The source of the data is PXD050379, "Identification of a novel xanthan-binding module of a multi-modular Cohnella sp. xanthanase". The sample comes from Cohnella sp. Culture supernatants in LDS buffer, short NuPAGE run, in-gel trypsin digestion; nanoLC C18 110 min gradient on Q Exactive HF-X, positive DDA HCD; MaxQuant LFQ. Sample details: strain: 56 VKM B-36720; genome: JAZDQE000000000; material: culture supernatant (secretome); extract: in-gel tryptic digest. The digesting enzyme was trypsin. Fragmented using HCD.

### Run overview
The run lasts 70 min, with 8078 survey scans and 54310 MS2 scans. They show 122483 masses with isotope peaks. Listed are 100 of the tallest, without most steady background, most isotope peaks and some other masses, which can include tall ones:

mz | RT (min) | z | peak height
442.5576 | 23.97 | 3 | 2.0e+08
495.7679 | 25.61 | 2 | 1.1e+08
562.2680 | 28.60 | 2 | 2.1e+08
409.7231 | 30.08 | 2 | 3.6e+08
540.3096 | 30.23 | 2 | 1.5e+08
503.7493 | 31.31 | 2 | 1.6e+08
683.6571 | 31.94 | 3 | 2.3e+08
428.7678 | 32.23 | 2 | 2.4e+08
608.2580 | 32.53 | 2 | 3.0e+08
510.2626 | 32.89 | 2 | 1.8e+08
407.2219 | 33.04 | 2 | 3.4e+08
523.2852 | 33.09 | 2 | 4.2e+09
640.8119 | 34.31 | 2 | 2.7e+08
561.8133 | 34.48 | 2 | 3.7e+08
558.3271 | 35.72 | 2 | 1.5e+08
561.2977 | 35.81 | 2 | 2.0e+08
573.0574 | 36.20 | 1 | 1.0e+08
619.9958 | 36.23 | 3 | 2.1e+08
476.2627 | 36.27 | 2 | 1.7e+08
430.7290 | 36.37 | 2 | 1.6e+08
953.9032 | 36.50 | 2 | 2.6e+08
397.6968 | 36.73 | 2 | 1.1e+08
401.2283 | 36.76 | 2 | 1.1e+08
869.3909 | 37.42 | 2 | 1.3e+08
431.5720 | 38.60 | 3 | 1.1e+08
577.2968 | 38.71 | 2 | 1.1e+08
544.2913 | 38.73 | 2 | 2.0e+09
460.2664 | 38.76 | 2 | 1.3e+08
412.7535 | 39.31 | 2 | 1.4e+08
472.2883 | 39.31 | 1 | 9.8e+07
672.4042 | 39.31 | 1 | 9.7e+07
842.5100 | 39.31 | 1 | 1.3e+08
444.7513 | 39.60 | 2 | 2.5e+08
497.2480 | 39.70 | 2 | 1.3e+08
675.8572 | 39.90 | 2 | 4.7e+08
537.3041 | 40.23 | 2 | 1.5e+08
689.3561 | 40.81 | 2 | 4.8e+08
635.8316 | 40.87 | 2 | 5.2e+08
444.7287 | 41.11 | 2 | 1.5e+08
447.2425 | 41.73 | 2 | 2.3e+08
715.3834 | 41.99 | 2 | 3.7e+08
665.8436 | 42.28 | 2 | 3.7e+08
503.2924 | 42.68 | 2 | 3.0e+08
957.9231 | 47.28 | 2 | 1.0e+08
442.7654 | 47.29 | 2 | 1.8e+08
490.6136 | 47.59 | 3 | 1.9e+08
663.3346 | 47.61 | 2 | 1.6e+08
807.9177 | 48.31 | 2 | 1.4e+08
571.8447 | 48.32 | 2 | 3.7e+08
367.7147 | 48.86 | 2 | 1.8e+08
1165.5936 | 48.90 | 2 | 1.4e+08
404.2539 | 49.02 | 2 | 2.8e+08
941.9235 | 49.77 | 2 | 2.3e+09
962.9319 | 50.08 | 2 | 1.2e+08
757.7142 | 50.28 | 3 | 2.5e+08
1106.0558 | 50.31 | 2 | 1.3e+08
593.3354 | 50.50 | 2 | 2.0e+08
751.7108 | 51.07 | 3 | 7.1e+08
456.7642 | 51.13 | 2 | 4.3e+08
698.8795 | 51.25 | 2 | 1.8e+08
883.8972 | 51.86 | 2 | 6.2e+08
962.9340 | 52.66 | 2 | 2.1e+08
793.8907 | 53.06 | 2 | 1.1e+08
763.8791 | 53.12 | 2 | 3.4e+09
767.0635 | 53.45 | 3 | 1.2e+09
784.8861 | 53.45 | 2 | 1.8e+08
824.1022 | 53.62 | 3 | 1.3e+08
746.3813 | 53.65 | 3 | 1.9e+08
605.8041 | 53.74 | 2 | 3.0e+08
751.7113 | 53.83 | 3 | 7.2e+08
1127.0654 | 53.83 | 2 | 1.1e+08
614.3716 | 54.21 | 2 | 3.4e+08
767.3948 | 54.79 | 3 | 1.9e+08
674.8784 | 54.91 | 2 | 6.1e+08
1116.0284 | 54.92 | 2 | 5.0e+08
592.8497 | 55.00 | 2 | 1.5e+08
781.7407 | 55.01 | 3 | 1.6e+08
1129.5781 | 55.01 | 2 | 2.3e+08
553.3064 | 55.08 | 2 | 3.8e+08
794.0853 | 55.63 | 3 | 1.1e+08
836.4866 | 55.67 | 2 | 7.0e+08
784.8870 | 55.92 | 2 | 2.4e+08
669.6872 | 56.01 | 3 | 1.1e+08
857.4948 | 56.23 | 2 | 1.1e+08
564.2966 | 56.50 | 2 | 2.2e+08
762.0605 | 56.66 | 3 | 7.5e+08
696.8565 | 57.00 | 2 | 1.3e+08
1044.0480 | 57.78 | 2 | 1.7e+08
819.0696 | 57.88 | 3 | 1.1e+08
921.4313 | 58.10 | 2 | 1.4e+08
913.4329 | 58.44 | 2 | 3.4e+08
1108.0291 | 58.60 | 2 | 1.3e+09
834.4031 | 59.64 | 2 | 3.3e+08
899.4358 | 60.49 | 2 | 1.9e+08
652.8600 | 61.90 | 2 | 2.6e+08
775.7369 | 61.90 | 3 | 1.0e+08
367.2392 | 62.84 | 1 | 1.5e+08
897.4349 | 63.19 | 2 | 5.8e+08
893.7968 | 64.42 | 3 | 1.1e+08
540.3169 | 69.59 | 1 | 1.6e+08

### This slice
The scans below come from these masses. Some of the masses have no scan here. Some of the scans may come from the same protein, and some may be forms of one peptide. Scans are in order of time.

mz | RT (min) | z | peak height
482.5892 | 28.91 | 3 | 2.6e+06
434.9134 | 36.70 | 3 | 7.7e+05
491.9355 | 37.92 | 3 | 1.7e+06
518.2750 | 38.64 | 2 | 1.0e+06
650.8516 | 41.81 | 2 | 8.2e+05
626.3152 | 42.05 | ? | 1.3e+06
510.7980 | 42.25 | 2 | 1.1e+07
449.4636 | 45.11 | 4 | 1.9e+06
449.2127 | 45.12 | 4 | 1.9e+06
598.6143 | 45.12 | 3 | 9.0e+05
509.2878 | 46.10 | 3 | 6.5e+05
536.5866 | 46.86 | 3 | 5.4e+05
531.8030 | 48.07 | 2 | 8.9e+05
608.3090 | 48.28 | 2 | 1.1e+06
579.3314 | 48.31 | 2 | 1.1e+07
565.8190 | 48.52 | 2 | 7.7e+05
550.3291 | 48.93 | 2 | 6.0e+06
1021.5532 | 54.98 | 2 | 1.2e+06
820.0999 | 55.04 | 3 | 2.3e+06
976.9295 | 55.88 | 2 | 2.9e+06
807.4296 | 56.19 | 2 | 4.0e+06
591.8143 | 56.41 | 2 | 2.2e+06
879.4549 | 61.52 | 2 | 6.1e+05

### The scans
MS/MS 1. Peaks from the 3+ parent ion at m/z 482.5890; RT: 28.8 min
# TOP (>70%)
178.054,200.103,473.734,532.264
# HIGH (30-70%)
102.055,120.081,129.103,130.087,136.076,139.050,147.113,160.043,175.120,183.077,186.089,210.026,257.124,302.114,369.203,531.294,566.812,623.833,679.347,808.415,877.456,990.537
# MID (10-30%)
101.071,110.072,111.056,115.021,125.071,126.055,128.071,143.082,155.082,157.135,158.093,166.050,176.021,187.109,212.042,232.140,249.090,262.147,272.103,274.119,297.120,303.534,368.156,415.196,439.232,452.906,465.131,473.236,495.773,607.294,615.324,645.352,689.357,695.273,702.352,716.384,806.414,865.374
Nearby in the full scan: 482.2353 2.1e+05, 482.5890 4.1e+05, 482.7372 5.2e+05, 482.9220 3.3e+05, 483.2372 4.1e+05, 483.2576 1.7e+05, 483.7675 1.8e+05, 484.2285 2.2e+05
Candidates, best first:
- AQNAALAGRPYADK [99%]
From: ATP synthase gamma chain (atpG, A0ABT6TTS4, Cohnella hashimotonis)
Explained peaks: 101.071 (immonium Q), 129.103 (y1-H2O), 130.087 (y1-NH3), 136.076 (immonium Y), 147.113 (y1), 183.077 (b2-NH3), 200.103 (b2), 257.124 (NAA internal), 297.120 (b3-NH3), 368.156 (b4-NH3), 439.232 (y8++), 495.773 (y9++), 531.294 (y10++), 566.812 (y11++), 615.324 (y12-NH3++), 623.833 (y12++), 806.414 (y7), 877.456 (y8), 990.537 (y9)

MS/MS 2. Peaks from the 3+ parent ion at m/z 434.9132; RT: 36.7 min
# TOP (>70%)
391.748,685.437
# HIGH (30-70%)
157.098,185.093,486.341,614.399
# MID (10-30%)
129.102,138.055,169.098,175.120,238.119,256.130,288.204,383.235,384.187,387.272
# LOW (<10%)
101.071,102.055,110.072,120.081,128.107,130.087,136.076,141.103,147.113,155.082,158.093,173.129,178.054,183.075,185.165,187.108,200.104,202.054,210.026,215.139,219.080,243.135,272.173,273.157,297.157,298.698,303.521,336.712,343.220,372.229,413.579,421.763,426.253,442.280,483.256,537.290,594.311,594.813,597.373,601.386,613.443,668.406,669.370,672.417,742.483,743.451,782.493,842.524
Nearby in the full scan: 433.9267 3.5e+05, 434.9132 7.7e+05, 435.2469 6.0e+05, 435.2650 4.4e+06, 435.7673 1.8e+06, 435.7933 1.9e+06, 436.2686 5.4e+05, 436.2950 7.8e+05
Candidates, best first:
- AM[Oxidation]ELVAAANLKR [90%]
From: ATP synthase gamma chain (atpG, A0ABT6TTS4, Cohnella hashimotonis)
Explained peaks: 102.055 (immonium E), 155.082 (b2-CH4SO), 158.093 (y1-NH3), 175.120 (y1), 219.080 (b2), 336.712 (y6++), 372.229 (y7++), 413.579 (precursor-CH4SO+++), 421.763 (y8++), 601.386 (y5), 672.417 (y6), 743.451 (y7), 842.524 (y8)

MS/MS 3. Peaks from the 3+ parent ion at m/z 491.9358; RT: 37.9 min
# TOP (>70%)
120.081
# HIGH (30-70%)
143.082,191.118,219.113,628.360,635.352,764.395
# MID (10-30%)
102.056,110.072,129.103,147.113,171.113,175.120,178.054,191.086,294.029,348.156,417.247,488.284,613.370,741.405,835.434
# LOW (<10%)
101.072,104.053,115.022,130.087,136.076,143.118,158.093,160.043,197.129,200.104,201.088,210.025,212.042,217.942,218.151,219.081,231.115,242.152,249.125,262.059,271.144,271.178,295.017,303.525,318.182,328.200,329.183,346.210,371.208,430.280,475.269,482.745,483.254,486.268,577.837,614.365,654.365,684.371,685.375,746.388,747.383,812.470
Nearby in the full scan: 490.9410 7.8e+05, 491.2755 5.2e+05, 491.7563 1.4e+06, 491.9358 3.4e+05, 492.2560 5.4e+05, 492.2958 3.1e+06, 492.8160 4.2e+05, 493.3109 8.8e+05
Candidates, best first:
- SMTLRPEGTAGVVR [90%]
From: Histidine--tRNA ligase (hisS, A0ABT6TGG7, Cohnella hashimotonis)
Explained peaks: 102.056 (immonium E), 104.053 (immonium M), 158.093 (y1-NH3), 175.120 (y1), 191.086 (a2), 219.081 (b2), 430.280 (y4), 577.837 (y11++), 628.360 (y12++), 685.375 (y13-NH3++)
Probable co-eluting peptide: FAEFAAQAK [z=2] - 147.113 (y1), 218.151 (y2), 219.113 (b2), 346.210 (y3), 348.156 (b3), 417.247 (y4), 488.284 (y5), 635.352 (y6), 764.395 (y7), 835.434 (y8)

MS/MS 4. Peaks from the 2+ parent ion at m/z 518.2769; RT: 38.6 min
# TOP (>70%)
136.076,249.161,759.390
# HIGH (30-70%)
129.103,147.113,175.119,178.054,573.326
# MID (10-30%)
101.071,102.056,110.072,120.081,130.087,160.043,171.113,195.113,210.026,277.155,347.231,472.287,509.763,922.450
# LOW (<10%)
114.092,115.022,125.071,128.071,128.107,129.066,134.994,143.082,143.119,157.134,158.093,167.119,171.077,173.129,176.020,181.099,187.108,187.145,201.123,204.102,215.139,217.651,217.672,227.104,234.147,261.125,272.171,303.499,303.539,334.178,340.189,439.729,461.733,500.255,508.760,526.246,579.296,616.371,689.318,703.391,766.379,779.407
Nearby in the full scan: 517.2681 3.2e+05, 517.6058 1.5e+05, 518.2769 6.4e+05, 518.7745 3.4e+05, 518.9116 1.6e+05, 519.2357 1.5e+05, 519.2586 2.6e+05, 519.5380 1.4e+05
Candidates, best first:
- LYGEPELSK [99%]
From: Histidine--tRNA ligase (hisS, A0ABT6TGG7, Cohnella hashimotonis)
Explained peaks: 102.056 (immonium E), 129.103 (y1-H2O), 130.087 (y1-NH3), 136.076 (immonium Y), 147.113 (y1), 173.129 (LS-CO internal), 201.123 (LS internal), 227.104 (EP internal), 234.147 (y2), 249.161 (a2), 277.155 (b2), 334.178 (b3), 340.189 (PEL internal), 347.231 (y3), 461.733 (y8++), 509.763 (precursor-NH3++), 573.326 (y5), 689.318 (b6), 759.390 (y7), 922.450 (y8)

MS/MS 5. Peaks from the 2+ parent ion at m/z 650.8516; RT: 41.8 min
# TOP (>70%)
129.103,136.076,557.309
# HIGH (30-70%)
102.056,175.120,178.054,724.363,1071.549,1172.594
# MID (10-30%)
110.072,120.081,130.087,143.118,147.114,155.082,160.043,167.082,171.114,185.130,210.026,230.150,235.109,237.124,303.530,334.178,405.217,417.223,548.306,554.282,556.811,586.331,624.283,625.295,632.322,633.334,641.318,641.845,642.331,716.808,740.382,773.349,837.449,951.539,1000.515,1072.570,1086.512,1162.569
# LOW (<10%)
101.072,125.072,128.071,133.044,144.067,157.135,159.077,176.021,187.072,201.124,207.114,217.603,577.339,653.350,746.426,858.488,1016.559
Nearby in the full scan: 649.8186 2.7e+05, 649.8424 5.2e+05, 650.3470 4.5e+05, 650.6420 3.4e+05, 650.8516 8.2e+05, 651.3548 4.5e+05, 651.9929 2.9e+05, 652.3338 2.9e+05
Candidates, best first:
- KTAYVIFTSDR [85%]
- KTAYIVFTSDR [10%]
Two adjacent residues could be the other way round.
From: ATP synthase gamma chain (atpG, A0ABT6TTS4, Cohnella hashimotonis)
Explained peaks under the best match: 120.081 (immonium F), 136.076 (immonium Y), 175.120 (y1), 230.150 (b2), 334.178 (AYV internal), 625.295 (y5), 641.845 (precursor-H2O++), 642.331 (precursor-NH3++), 837.449 (y7), 1000.515 (y8), 1071.549 (y9), 1172.594 (y10)

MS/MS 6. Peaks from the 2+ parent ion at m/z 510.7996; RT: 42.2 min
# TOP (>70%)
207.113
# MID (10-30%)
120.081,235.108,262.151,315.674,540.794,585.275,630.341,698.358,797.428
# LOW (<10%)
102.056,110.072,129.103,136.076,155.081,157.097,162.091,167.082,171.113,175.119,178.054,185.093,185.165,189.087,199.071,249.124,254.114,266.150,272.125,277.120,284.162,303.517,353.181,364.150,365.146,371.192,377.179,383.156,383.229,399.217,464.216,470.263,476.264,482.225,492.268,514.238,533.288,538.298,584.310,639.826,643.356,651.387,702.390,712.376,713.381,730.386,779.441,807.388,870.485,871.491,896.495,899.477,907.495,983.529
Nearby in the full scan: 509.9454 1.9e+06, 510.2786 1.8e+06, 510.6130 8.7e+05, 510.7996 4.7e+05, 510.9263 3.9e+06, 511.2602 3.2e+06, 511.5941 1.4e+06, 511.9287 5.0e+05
Candidates, best first:
- LGAQLYTVR [90%]
From: Sugar phosphate isomerase/epimerase (KB449_09750, A0ABT6TEY1, Cohnella hashimotonis)
Explained peaks: 136.076 (immonium Y), 171.113 (b2), 175.119 (y1), 353.181 (b4-NH3), 538.298 (y4), 651.387 (y5), 779.441 (y6), 907.495 (y8)
Probable co-eluting peptide: FRPIESPAPGVMAR [z=3] - 476.264 (y4), 533.288 (y5), 630.341 (y6), 643.356 (b5), 730.386 (b6)

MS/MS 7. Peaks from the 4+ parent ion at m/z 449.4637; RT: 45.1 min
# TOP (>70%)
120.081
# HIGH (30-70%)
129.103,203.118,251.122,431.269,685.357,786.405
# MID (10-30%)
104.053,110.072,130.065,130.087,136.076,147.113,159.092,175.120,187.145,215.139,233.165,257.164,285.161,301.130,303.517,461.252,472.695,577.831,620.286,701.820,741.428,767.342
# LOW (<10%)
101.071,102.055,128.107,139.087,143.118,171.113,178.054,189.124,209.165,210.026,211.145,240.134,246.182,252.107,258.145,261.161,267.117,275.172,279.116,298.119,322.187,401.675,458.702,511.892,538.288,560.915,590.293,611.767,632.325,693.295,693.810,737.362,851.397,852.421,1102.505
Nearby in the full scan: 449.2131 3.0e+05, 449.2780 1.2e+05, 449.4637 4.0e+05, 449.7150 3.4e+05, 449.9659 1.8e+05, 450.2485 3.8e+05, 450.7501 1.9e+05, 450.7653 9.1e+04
Candidates, best first:
- LFMYHNHNFEWQK isolated at M+1 [99%]
From: Sugar phosphate isomerase/epimerase (KB449_09750, A0ABT6TEY1, Cohnella hashimotonis)
Explained peaks: 101.071 (immonium Q), 102.055 (immonium E), 104.053 (immonium M), 110.072 (immonium H), 120.081 (immonium F), 129.103 (y1-H2O), 130.087 (y1-NH3), 136.076 (immonium Y), 147.113 (y1), 159.092 (immonium W), 233.165 (a2), 251.122 (FM-CO internal), 252.107 (HN internal), 258.145 (y2-NH3), 261.161 (b2), 275.172 (y2), 279.116 (FM internal), 301.130 (YH internal), 461.252 (y3), 511.892 (y11+++), 560.915 (y12+++), 590.293 (y4), 611.767 (y9-NH3++), 620.286 (y9++), 701.820 (y10++), 737.362 (y5), 767.342 (y11++), 851.397 (y6), 1102.505 (y8)

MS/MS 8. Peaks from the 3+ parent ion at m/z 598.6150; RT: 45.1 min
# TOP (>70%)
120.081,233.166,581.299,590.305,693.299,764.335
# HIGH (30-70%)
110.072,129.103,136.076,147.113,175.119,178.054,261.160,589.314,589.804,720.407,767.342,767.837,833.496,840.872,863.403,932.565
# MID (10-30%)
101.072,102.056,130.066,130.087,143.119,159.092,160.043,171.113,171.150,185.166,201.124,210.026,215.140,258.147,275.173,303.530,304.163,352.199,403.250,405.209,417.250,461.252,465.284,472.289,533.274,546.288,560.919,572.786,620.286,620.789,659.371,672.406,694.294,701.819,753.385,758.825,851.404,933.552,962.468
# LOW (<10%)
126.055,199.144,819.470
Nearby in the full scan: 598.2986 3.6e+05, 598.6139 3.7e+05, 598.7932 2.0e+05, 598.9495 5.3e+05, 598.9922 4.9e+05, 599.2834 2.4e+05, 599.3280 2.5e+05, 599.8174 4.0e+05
Candidates, best first:
- LFMYHNHNFEWQK [99%]
From: Sugar phosphate isomerase/epimerase (KB449_09750, A0ABT6TEY1, Cohnella hashimotonis)
Explained peaks: 101.072 (immonium Q), 102.056 (immonium E), 110.072 (immonium H), 120.081 (immonium F), 129.103 (y1-H2O), 130.087 (y1-NH3), 136.076 (immonium Y), 147.113 (y1), 159.092 (immonium W), 233.166 (a2), 258.147 (y2-NH3), 261.160 (b2), 275.173 (y2), 461.252 (y3), 560.919 (y12+++), 620.286 (y9++), 620.789 (y9++ 13C), 693.299 (y10-NH3++), 701.819 (y10++), 758.825 (y11-NH3++), 767.342 (y11++), 767.837 (y11++ 13C), 840.872 (y12++), 851.404 (y6)
Probable co-eluting peptide: LTHLPTGIVVAC[Carbamidomethyl]QTER [z=3] - 175.119 (y1), 215.140 (b2), 304.163 (y2), 352.199 (b3), 405.209 (y3), 465.284 (b4), 720.407 (b7), 764.335 (y6), 863.403 (y7), 962.468 (y8)

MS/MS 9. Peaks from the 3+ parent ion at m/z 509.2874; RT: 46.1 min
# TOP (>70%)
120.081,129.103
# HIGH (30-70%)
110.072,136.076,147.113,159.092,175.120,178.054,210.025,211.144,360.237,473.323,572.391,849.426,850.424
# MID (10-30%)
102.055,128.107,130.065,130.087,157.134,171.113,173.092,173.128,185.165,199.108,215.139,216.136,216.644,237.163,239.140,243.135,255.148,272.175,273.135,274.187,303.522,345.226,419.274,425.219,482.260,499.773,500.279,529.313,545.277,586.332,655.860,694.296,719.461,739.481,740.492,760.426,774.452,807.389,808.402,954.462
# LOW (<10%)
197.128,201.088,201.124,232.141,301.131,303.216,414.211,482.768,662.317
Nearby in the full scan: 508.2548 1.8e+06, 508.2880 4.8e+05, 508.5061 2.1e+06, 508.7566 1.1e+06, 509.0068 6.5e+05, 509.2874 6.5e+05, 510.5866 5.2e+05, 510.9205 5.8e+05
Candidates, best first:
- SKAEYDLFVIGRK [99%]
From: ATP synthase gamma chain (atpG, A0ABT6TTS4, Cohnella hashimotonis)
Explained peaks: 102.055 (immonium E), 120.081 (immonium F), 129.103 (y1-H2O), 130.087 (y1-NH3), 136.076 (immonium Y), 147.113 (y1), 199.108 (b2-NH3), 216.136 (b2), 237.163 (y4++), 303.216 (y2), 360.237 (y3), 473.323 (y4), 572.391 (y5), 655.860 (y11++), 719.461 (y6), 807.389 (b7), 954.462 (b8)

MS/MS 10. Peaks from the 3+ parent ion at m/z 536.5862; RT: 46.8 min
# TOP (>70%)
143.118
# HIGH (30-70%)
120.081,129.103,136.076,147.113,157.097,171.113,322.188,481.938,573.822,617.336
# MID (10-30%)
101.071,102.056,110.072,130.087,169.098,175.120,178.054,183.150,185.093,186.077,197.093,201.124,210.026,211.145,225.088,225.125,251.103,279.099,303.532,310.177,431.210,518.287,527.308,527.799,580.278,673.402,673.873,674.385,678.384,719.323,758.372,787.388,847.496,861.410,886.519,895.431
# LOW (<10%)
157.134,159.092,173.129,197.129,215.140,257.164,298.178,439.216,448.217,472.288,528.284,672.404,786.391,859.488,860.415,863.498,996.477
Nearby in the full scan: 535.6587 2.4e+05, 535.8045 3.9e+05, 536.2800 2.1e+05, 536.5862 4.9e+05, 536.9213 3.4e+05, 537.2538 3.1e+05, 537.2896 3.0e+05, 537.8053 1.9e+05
Candidates, best first:
- GLDYYTHTAFEYK [99%]
From: Histidine--tRNA ligase (hisS, A0ABT6TGG7, Cohnella hashimotonis)
Explained peaks: 102.056 (immonium E), 110.072 (immonium H), 120.081 (immonium F), 129.103 (y1-H2O), 130.087 (y1-NH3), 136.076 (immonium Y), 143.118 (a2), 147.113 (y1), 171.113 (b2), 310.177 (y2), 439.216 (y3), 448.217 (y7++), 580.278 (y9++), 719.323 (y11++), 758.372 (y6), 895.431 (y7), 996.477 (y8)

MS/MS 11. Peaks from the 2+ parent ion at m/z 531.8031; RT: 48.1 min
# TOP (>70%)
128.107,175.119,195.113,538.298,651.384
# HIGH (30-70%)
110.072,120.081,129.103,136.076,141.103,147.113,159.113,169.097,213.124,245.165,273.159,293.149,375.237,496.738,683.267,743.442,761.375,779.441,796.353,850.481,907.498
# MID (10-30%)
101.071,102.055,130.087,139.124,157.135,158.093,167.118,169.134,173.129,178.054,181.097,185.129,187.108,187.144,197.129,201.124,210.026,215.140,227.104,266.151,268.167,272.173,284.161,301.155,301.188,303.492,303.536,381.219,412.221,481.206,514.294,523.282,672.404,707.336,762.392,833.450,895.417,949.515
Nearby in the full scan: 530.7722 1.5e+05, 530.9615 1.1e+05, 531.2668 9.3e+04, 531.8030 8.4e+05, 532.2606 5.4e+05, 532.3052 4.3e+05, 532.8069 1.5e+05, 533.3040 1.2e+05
Compared with scan 6, this peptide measures about 42.01 Da heavier. The peaks in common include that scan's y1, y4, y5, y6 and y8. Moved by the same mass: that scan's b2 to 213.124.
Candidates, best first:
- [Acetyl]-LGAQLYTVR [85%]
From: Sugar phosphate isomerase/epimerase (KB449_09750, A0ABT6TEY1, Cohnella hashimotonis)
Explained peaks: 101.071 (immonium Q), 128.107 (a1), 136.076 (immonium Y), 158.093 (y1-NH3), 173.129 (TV-CO internal), 175.119 (y1), 185.129 (a2), 195.113 (b2-H2O), 201.124 (TV internal), 213.124 (b2), 266.151 (b3-H2O), 284.161 (b3), 375.237 (y3), 381.219 (y6-H2O++), 412.221 (b4), 538.298 (y4), 651.384 (y5), 779.441 (y6), 833.450 (y7-NH3), 850.481 (y7), 907.498 (y8)

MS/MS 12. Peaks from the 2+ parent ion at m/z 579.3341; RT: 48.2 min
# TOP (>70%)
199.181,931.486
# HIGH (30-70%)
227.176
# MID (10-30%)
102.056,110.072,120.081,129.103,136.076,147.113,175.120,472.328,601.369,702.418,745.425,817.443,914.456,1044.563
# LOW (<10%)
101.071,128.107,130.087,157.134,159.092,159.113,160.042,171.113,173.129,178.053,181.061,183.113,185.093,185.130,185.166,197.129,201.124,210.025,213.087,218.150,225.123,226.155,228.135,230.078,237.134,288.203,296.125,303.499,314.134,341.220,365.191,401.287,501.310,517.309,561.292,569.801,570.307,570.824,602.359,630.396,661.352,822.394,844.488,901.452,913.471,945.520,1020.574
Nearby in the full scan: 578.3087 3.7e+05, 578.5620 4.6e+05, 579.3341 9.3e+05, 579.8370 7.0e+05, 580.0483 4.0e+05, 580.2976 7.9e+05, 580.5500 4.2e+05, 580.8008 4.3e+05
Candidates, best first:
- LLNDTEALIR [99%]
From: Sugar phosphate isomerase/epimerase (KB449_09750, A0ABT6TEY1, Cohnella hashimotonis)
Explained peaks: 102.056 (immonium E), 157.134 (AL-CO internal), 175.120 (y1), 185.130 (AL internal), 199.181 (a2), 227.176 (b2), 228.135 (LN internal), 230.078 (ND internal), 288.203 (y2), 341.220 (b3), 401.287 (y3), 472.328 (y4), 570.824 (precursor-NH3++), 601.369 (y5), 702.418 (y6), 817.443 (y7), 913.471 (y8-H2O), 914.456 (y8-NH3), 931.486 (y8), 1044.563 (y9)

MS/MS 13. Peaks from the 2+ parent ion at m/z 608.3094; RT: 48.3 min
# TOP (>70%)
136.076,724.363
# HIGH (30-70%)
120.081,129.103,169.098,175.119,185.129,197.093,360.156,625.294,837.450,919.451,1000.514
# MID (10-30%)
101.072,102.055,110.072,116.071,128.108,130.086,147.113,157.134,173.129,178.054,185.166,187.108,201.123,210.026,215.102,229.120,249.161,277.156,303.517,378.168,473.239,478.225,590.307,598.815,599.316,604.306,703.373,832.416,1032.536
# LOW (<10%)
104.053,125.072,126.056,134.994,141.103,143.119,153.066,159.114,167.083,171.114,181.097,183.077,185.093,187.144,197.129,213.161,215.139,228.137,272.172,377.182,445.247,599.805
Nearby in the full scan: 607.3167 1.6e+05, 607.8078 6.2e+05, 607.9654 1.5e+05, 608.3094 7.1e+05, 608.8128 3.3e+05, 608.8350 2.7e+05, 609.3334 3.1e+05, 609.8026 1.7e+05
Compared with scan 5, the neutral mass is about 85.08 Da lighter. The peaks in common include scan 5's y1, y5, y7 and y8.
Candidates, best first:
- [Carbamyl]-TAYVIFTSDR [80%]
From: ATP synthase gamma chain (atpG, A0ABT6TTS4, Cohnella hashimotonis), if the peptide is right
Explained peaks: 120.081 (immonium F), 136.076 (immonium Y), 175.119 (y1), 360.156 (y3-NH3), 377.182 (y3), 478.225 (b4), 625.294 (y5), 837.450 (y7), 1000.514 (y8)

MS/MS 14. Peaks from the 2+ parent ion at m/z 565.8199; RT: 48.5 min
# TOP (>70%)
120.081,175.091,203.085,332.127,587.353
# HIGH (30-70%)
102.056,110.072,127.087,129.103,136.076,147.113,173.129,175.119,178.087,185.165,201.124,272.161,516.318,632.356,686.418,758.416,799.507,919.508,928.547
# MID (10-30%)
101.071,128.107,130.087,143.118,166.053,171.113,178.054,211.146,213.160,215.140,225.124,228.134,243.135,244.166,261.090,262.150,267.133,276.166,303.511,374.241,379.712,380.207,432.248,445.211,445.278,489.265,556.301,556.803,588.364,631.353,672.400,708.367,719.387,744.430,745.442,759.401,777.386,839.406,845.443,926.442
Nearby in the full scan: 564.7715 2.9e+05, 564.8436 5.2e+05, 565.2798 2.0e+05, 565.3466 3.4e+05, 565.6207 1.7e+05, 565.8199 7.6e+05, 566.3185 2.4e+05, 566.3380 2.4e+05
Candidates, best first:
- AMELVAAANLK [99%]
From: ATP synthase gamma chain (atpG, A0ABT6TTS4, Cohnella hashimotonis)
Explained peaks: 102.056 (immonium E), 129.103 (y1-H2O), 130.087 (y1-NH3), 147.113 (y1), 175.091 (a2), 203.085 (b2), 332.127 (b3), 374.241 (y3), 445.211 (b4), 445.278 (y4), 516.318 (y5), 587.353 (y6), 686.418 (y7), 799.507 (y8), 928.547 (y9)

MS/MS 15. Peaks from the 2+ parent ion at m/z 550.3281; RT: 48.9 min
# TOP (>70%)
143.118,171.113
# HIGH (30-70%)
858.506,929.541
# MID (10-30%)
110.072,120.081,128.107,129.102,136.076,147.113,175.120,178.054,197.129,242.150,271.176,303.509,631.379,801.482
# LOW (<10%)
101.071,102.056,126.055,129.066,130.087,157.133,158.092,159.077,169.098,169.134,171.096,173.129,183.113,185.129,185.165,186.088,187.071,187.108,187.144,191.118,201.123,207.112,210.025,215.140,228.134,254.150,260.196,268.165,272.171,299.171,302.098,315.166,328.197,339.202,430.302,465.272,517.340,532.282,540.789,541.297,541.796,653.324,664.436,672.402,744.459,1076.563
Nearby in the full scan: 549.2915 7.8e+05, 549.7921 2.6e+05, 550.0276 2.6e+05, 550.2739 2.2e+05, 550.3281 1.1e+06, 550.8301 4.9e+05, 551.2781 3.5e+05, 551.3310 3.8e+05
Candidates, best first:
- GLAGGLNSGLLK [99%]
From: ATP synthase gamma chain (atpG, A0ABT6TTS4, Cohnella hashimotonis)
Explained peaks: 101.071 (AG-CO internal), 129.066 (AG internal), 129.102 (y1-H2O), 130.087 (y1-NH3), 143.118 (a2), 147.113 (y1), 157.133 (LA-CO internal), 171.113 (b2), 185.129 (LA internal), 186.088 (AGG internal), 228.134 (LN internal), 242.150 (b3), 260.196 (y2), 271.176 (a4), 299.171 (b4), 315.166 (LNS internal), 430.302 (y4), 465.272 (y10++), 517.340 (y5), 631.379 (y6), 653.324 (b8-NH3), 744.459 (y7), 801.482 (y8), 858.506 (y9), 929.541 (y10)

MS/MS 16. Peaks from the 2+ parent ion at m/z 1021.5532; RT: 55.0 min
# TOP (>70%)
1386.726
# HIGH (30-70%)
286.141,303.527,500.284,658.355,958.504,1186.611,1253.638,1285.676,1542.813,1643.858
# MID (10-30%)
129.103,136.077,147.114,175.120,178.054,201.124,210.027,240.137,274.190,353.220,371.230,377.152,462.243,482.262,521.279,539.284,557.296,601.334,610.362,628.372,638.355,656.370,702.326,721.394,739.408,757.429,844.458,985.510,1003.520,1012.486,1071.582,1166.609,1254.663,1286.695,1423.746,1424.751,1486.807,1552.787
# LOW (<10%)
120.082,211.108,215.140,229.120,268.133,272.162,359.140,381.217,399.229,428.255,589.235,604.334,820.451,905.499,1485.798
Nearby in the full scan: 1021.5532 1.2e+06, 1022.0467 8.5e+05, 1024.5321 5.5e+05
Candidates, best first:
- EVGLTGVTVDINSVGTPEVR [90%]
From: Histidine--tRNA ligase (hisS, A0ABT6TGG7, Cohnella hashimotonis)
Explained peaks: 175.120 (y1), 201.124 (a2), 211.108 (b2-H2O), 215.140 (LT internal), 229.120 (b2), 268.133 (b3-H2O), 272.162 (GLT internal), 274.190 (y2), 286.141 (b3), 371.230 (a4), 381.217 (b4-H2O), 399.229 (b4), 482.262 (b5-H2O), 500.284 (y4), 539.284 (b6-H2O), 557.296 (b6), 601.334 (y5), 628.372 (a7), 638.355 (b7-H2O), 656.370 (b7), 658.355 (y6), 739.408 (b8-H2O), 757.429 (y7), 844.458 (y8), 958.504 (y9), 1071.582 (y10), 1186.611 (y11), 1285.676 (b13), 1386.726 (y13), 1423.746 (b15-H2O), 1424.751 (b15-NH3), 1485.798 (y14), 1486.807 (y14 13C), 1542.813 (b16), 1643.858 (y16)

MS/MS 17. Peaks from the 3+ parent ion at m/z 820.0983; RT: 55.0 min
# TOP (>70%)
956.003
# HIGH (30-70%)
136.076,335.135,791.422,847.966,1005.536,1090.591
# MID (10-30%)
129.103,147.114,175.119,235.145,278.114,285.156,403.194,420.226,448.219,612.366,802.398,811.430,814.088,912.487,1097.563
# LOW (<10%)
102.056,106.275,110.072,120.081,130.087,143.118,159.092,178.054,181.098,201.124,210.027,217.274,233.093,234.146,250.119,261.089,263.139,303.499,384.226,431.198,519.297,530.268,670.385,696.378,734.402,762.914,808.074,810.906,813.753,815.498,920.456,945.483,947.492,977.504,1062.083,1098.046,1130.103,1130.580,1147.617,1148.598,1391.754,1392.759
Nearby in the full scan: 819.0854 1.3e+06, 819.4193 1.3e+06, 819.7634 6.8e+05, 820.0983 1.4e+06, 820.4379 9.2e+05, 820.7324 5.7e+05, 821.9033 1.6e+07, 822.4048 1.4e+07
Candidates, best first:
- YNGLVSQ[Deamidated]IGGEDRPGVGLGLGLER isolated at M+1 [90%]
From: Histidine--tRNA ligase (hisS, A0ABT6TGG7, Cohnella hashimotonis)
Explained peaks: 102.056 (immonium E), 136.076 (immonium Y), 175.119 (y1), 250.119 (a2), 261.089 (b2-NH3), 278.114 (b2), 285.156 (NGL internal), 335.135 (b3), 384.226 (NGLV internal), 420.226 (a4), 431.198 (b4-NH3), 448.219 (b4), 530.268 (b5-NH3), 612.366 (y12++), 734.402 (y14++), 762.914 (y15++), 791.422 (y16++), 814.088 (precursor-NH3+++), 847.966 (y17++), 912.487 (y18++), 947.492 (y19-NH3++), 956.003 (y19++), 1005.536 (y20++), 1062.083 (y21++), 1090.591 (y22++), 1147.617 (y23++)

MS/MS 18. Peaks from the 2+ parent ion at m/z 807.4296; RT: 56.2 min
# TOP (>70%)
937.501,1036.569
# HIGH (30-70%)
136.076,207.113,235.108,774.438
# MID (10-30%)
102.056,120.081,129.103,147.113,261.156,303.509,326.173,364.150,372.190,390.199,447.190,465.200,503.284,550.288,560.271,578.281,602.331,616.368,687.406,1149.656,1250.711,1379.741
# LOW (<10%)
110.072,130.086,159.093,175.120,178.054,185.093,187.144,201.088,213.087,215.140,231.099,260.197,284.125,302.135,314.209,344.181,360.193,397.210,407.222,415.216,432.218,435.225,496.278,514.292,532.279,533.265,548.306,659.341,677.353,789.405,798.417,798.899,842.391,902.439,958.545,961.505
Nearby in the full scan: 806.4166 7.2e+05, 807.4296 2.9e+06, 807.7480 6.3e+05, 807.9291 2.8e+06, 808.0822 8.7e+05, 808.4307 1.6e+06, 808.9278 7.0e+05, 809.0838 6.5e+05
Candidates, best first:
- YAETLVYSALLENK [99%]
From: ATP synthase gamma chain (atpG, A0ABT6TTS4, Cohnella hashimotonis)
Explained peaks: 102.056 (immonium E), 129.103 (y1-H2O), 130.086 (y1-NH3), 136.076 (immonium Y), 147.113 (y1), 187.144 (TL-CO internal), 201.088 (AE internal), 207.113 (a2), 213.087 (ET-H2O internal), 215.140 (TL internal), 231.099 (ET internal), 235.108 (b2), 261.156 (y2), 284.125 (AET-H2O internal), 302.135 (AET internal), 314.209 (TLV internal), 326.173 (ETL-H2O internal), 344.181 (ETL internal), 364.150 (b3), 372.190 (y3-H2O), 390.199 (y3), 415.216 (AETL internal), 435.225 (YSAL internal), 447.190 (b4-H2O), 465.200 (b4), 503.284 (y4), 550.288 (a5), 560.271 (b5-H2O), 578.281 (b5), 616.368 (y5), 659.341 (b6-H2O), 677.353 (b6), 687.406 (y6), 774.438 (y7), 798.417 (precursor-H2O++), 937.501 (y8), 1036.569 (y9), 1149.656 (y10), 1250.711 (y11), 1379.741 (y12)

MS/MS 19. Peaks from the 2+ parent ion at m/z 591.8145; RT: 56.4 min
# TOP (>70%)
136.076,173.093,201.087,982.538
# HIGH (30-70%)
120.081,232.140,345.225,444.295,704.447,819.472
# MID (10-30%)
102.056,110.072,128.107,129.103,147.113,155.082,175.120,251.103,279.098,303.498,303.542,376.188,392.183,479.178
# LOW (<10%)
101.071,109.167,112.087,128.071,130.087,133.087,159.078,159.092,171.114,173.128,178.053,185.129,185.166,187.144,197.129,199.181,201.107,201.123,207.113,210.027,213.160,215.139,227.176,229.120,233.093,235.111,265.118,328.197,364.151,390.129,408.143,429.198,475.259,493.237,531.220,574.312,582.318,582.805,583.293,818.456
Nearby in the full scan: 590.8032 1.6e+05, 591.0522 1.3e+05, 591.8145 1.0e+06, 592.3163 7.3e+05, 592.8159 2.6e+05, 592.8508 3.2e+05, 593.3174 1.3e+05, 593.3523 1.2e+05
Candidates, best first:
- AEYDLFVIGR [99%]
From: ATP synthase gamma chain (atpG, A0ABT6TTS4, Cohnella hashimotonis)
Explained peaks: 102.056 (immonium E), 112.087 (immonium R-NH3), 120.081 (immonium F), 136.076 (immonium Y), 171.114 (IG internal), 173.093 (a2), 175.120 (y1), 185.166 (VI-CO internal), 201.087 (b2), 201.123 (DL-CO internal), 213.160 (VI internal), 229.120 (DL internal), 232.140 (y2), 251.103 (YD-CO internal), 279.098 (YD internal), 328.197 (y3-NH3), 345.225 (y3), 364.151 (b3), 376.188 (DLF internal), 390.129 (EYD-H2O internal), 392.183 (YDL internal), 408.143 (EYD internal), 444.295 (y4), 475.259 (DLFV internal), 479.178 (b4), 582.805 (precursor-H2O++), 704.447 (y6), 819.472 (y7), 982.538 (y8)

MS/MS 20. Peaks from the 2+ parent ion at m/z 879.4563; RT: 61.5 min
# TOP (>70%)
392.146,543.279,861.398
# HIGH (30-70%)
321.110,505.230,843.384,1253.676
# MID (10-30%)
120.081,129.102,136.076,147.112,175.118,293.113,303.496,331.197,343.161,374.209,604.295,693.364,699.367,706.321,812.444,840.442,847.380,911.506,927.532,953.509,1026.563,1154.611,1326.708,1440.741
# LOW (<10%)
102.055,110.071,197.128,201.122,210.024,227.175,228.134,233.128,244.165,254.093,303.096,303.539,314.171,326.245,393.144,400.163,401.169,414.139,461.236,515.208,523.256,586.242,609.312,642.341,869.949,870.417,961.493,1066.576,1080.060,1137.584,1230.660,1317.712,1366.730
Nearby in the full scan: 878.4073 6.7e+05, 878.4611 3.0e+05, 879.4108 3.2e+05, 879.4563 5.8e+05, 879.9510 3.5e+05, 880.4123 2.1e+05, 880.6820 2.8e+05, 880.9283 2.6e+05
Candidates, best first:
- [Acetyl]-DYAIVQDVIGVPDSPK [90%]
From: ATP synthase gamma chain (atpG, A0ABT6TTS4, Cohnella hashimotonis)
Explained peaks: 129.102 (y1-H2O), 136.076 (immonium Y), 147.112 (y1), 197.128 (VP internal), 228.134 (VQ internal), 244.165 (y2), 293.113 (a2), 303.096 (b2-H2O), 314.171 (y3-NH3), 321.110 (b2), 331.197 (y3), 343.161 (VQD internal), 392.146 (b3), 505.230 (b4), 543.279 (y5), 604.295 (b5), 642.341 (y6), 699.367 (y7), 812.444 (y8), 847.380 (b7), 911.506 (y9), 1026.563 (y10), 1137.584 (y11-NH3), 1154.611 (y11), 1253.676 (y12)

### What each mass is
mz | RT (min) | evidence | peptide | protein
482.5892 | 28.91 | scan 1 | AQNAALAGRPYADK | atpG
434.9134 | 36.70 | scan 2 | AM[Oxidation]ELVAAANLKR | atpG
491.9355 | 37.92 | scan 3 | SMTLRPEGTAGVVR | hisS
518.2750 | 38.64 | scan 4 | LYGEPELSK | hisS
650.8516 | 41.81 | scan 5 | KTAYVIFTSDR | atpG
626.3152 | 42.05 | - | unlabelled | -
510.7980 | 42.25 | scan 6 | LGAQLYTVR | Sugar phosphate isomerase/epimerase (A0ABT6TEY1)
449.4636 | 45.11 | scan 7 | LFMYHNHNFEWQK isolated at M+1 | Sugar phosphate isomerase/epimerase (A0ABT6TEY1)
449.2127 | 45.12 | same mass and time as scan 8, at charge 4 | LFMYHNHNFEWQK | Sugar phosphate isomerase/epimerase (A0ABT6TEY1)
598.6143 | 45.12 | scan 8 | LFMYHNHNFEWQK | Sugar phosphate isomerase/epimerase (A0ABT6TEY1)
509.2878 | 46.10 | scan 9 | SKAEYDLFVIGRK | atpG
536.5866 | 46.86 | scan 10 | GLDYYTHTAFEYK | hisS
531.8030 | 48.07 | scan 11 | [Acetyl]-LGAQLYTVR | Sugar phosphate isomerase/epimerase (A0ABT6TEY1)
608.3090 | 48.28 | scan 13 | [Carbamyl]-TAYVIFTSDR (uncertain) | atpG, if the peptide is right
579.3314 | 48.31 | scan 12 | LLNDTEALIR | Sugar phosphate isomerase/epimerase (A0ABT6TEY1)
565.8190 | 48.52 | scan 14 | AMELVAAANLK | atpG
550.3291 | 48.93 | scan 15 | GLAGGLNSGLLK | atpG
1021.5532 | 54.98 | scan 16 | EVGLTGVTVDINSVGTPEVR | hisS
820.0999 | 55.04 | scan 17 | YNGLVSQ[Deamidated]IGGEDRPGVGLGLGLER isolated at M+1 | hisS
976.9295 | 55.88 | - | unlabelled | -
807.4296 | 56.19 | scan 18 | YAETLVYSALLENK | atpG
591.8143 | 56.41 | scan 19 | AEYDLFVIGR | atpG
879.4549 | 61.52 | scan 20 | [Acetyl]-DYAIVQDVIGVPDSPK | atpG

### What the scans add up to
- Scans 1, 2, 5, 9, 14, 15, 18, 19 and 20: 9 peptides of ATP synthase gamma chain (atpG, A0ABT6TTS4, Cohnella hashimotonis). These scans cover residues 24-49, 76-98, 110-122, 131-146 and 226-239 of its 291 residues. Scan 13 may belong here too.
- Scans 3, 4, 10, 16 and 17: 5 peptides of Histidine--tRNA ligase (hisS, A0ABT6TGG7, Cohnella hashimotonis). These scans cover residues 75-88, 95-103, 153-172, 256-268 and 284-307 of its 426 residues.
- Scans 6, 7, 8, 11 and 12: 3 peptides of Sugar phosphate isomerase/epimerase (KB449_09750, A0ABT6TEY1, Cohnella hashimotonis). These scans cover residues 3-11, 69-78 and 123-135 of its 252 residues.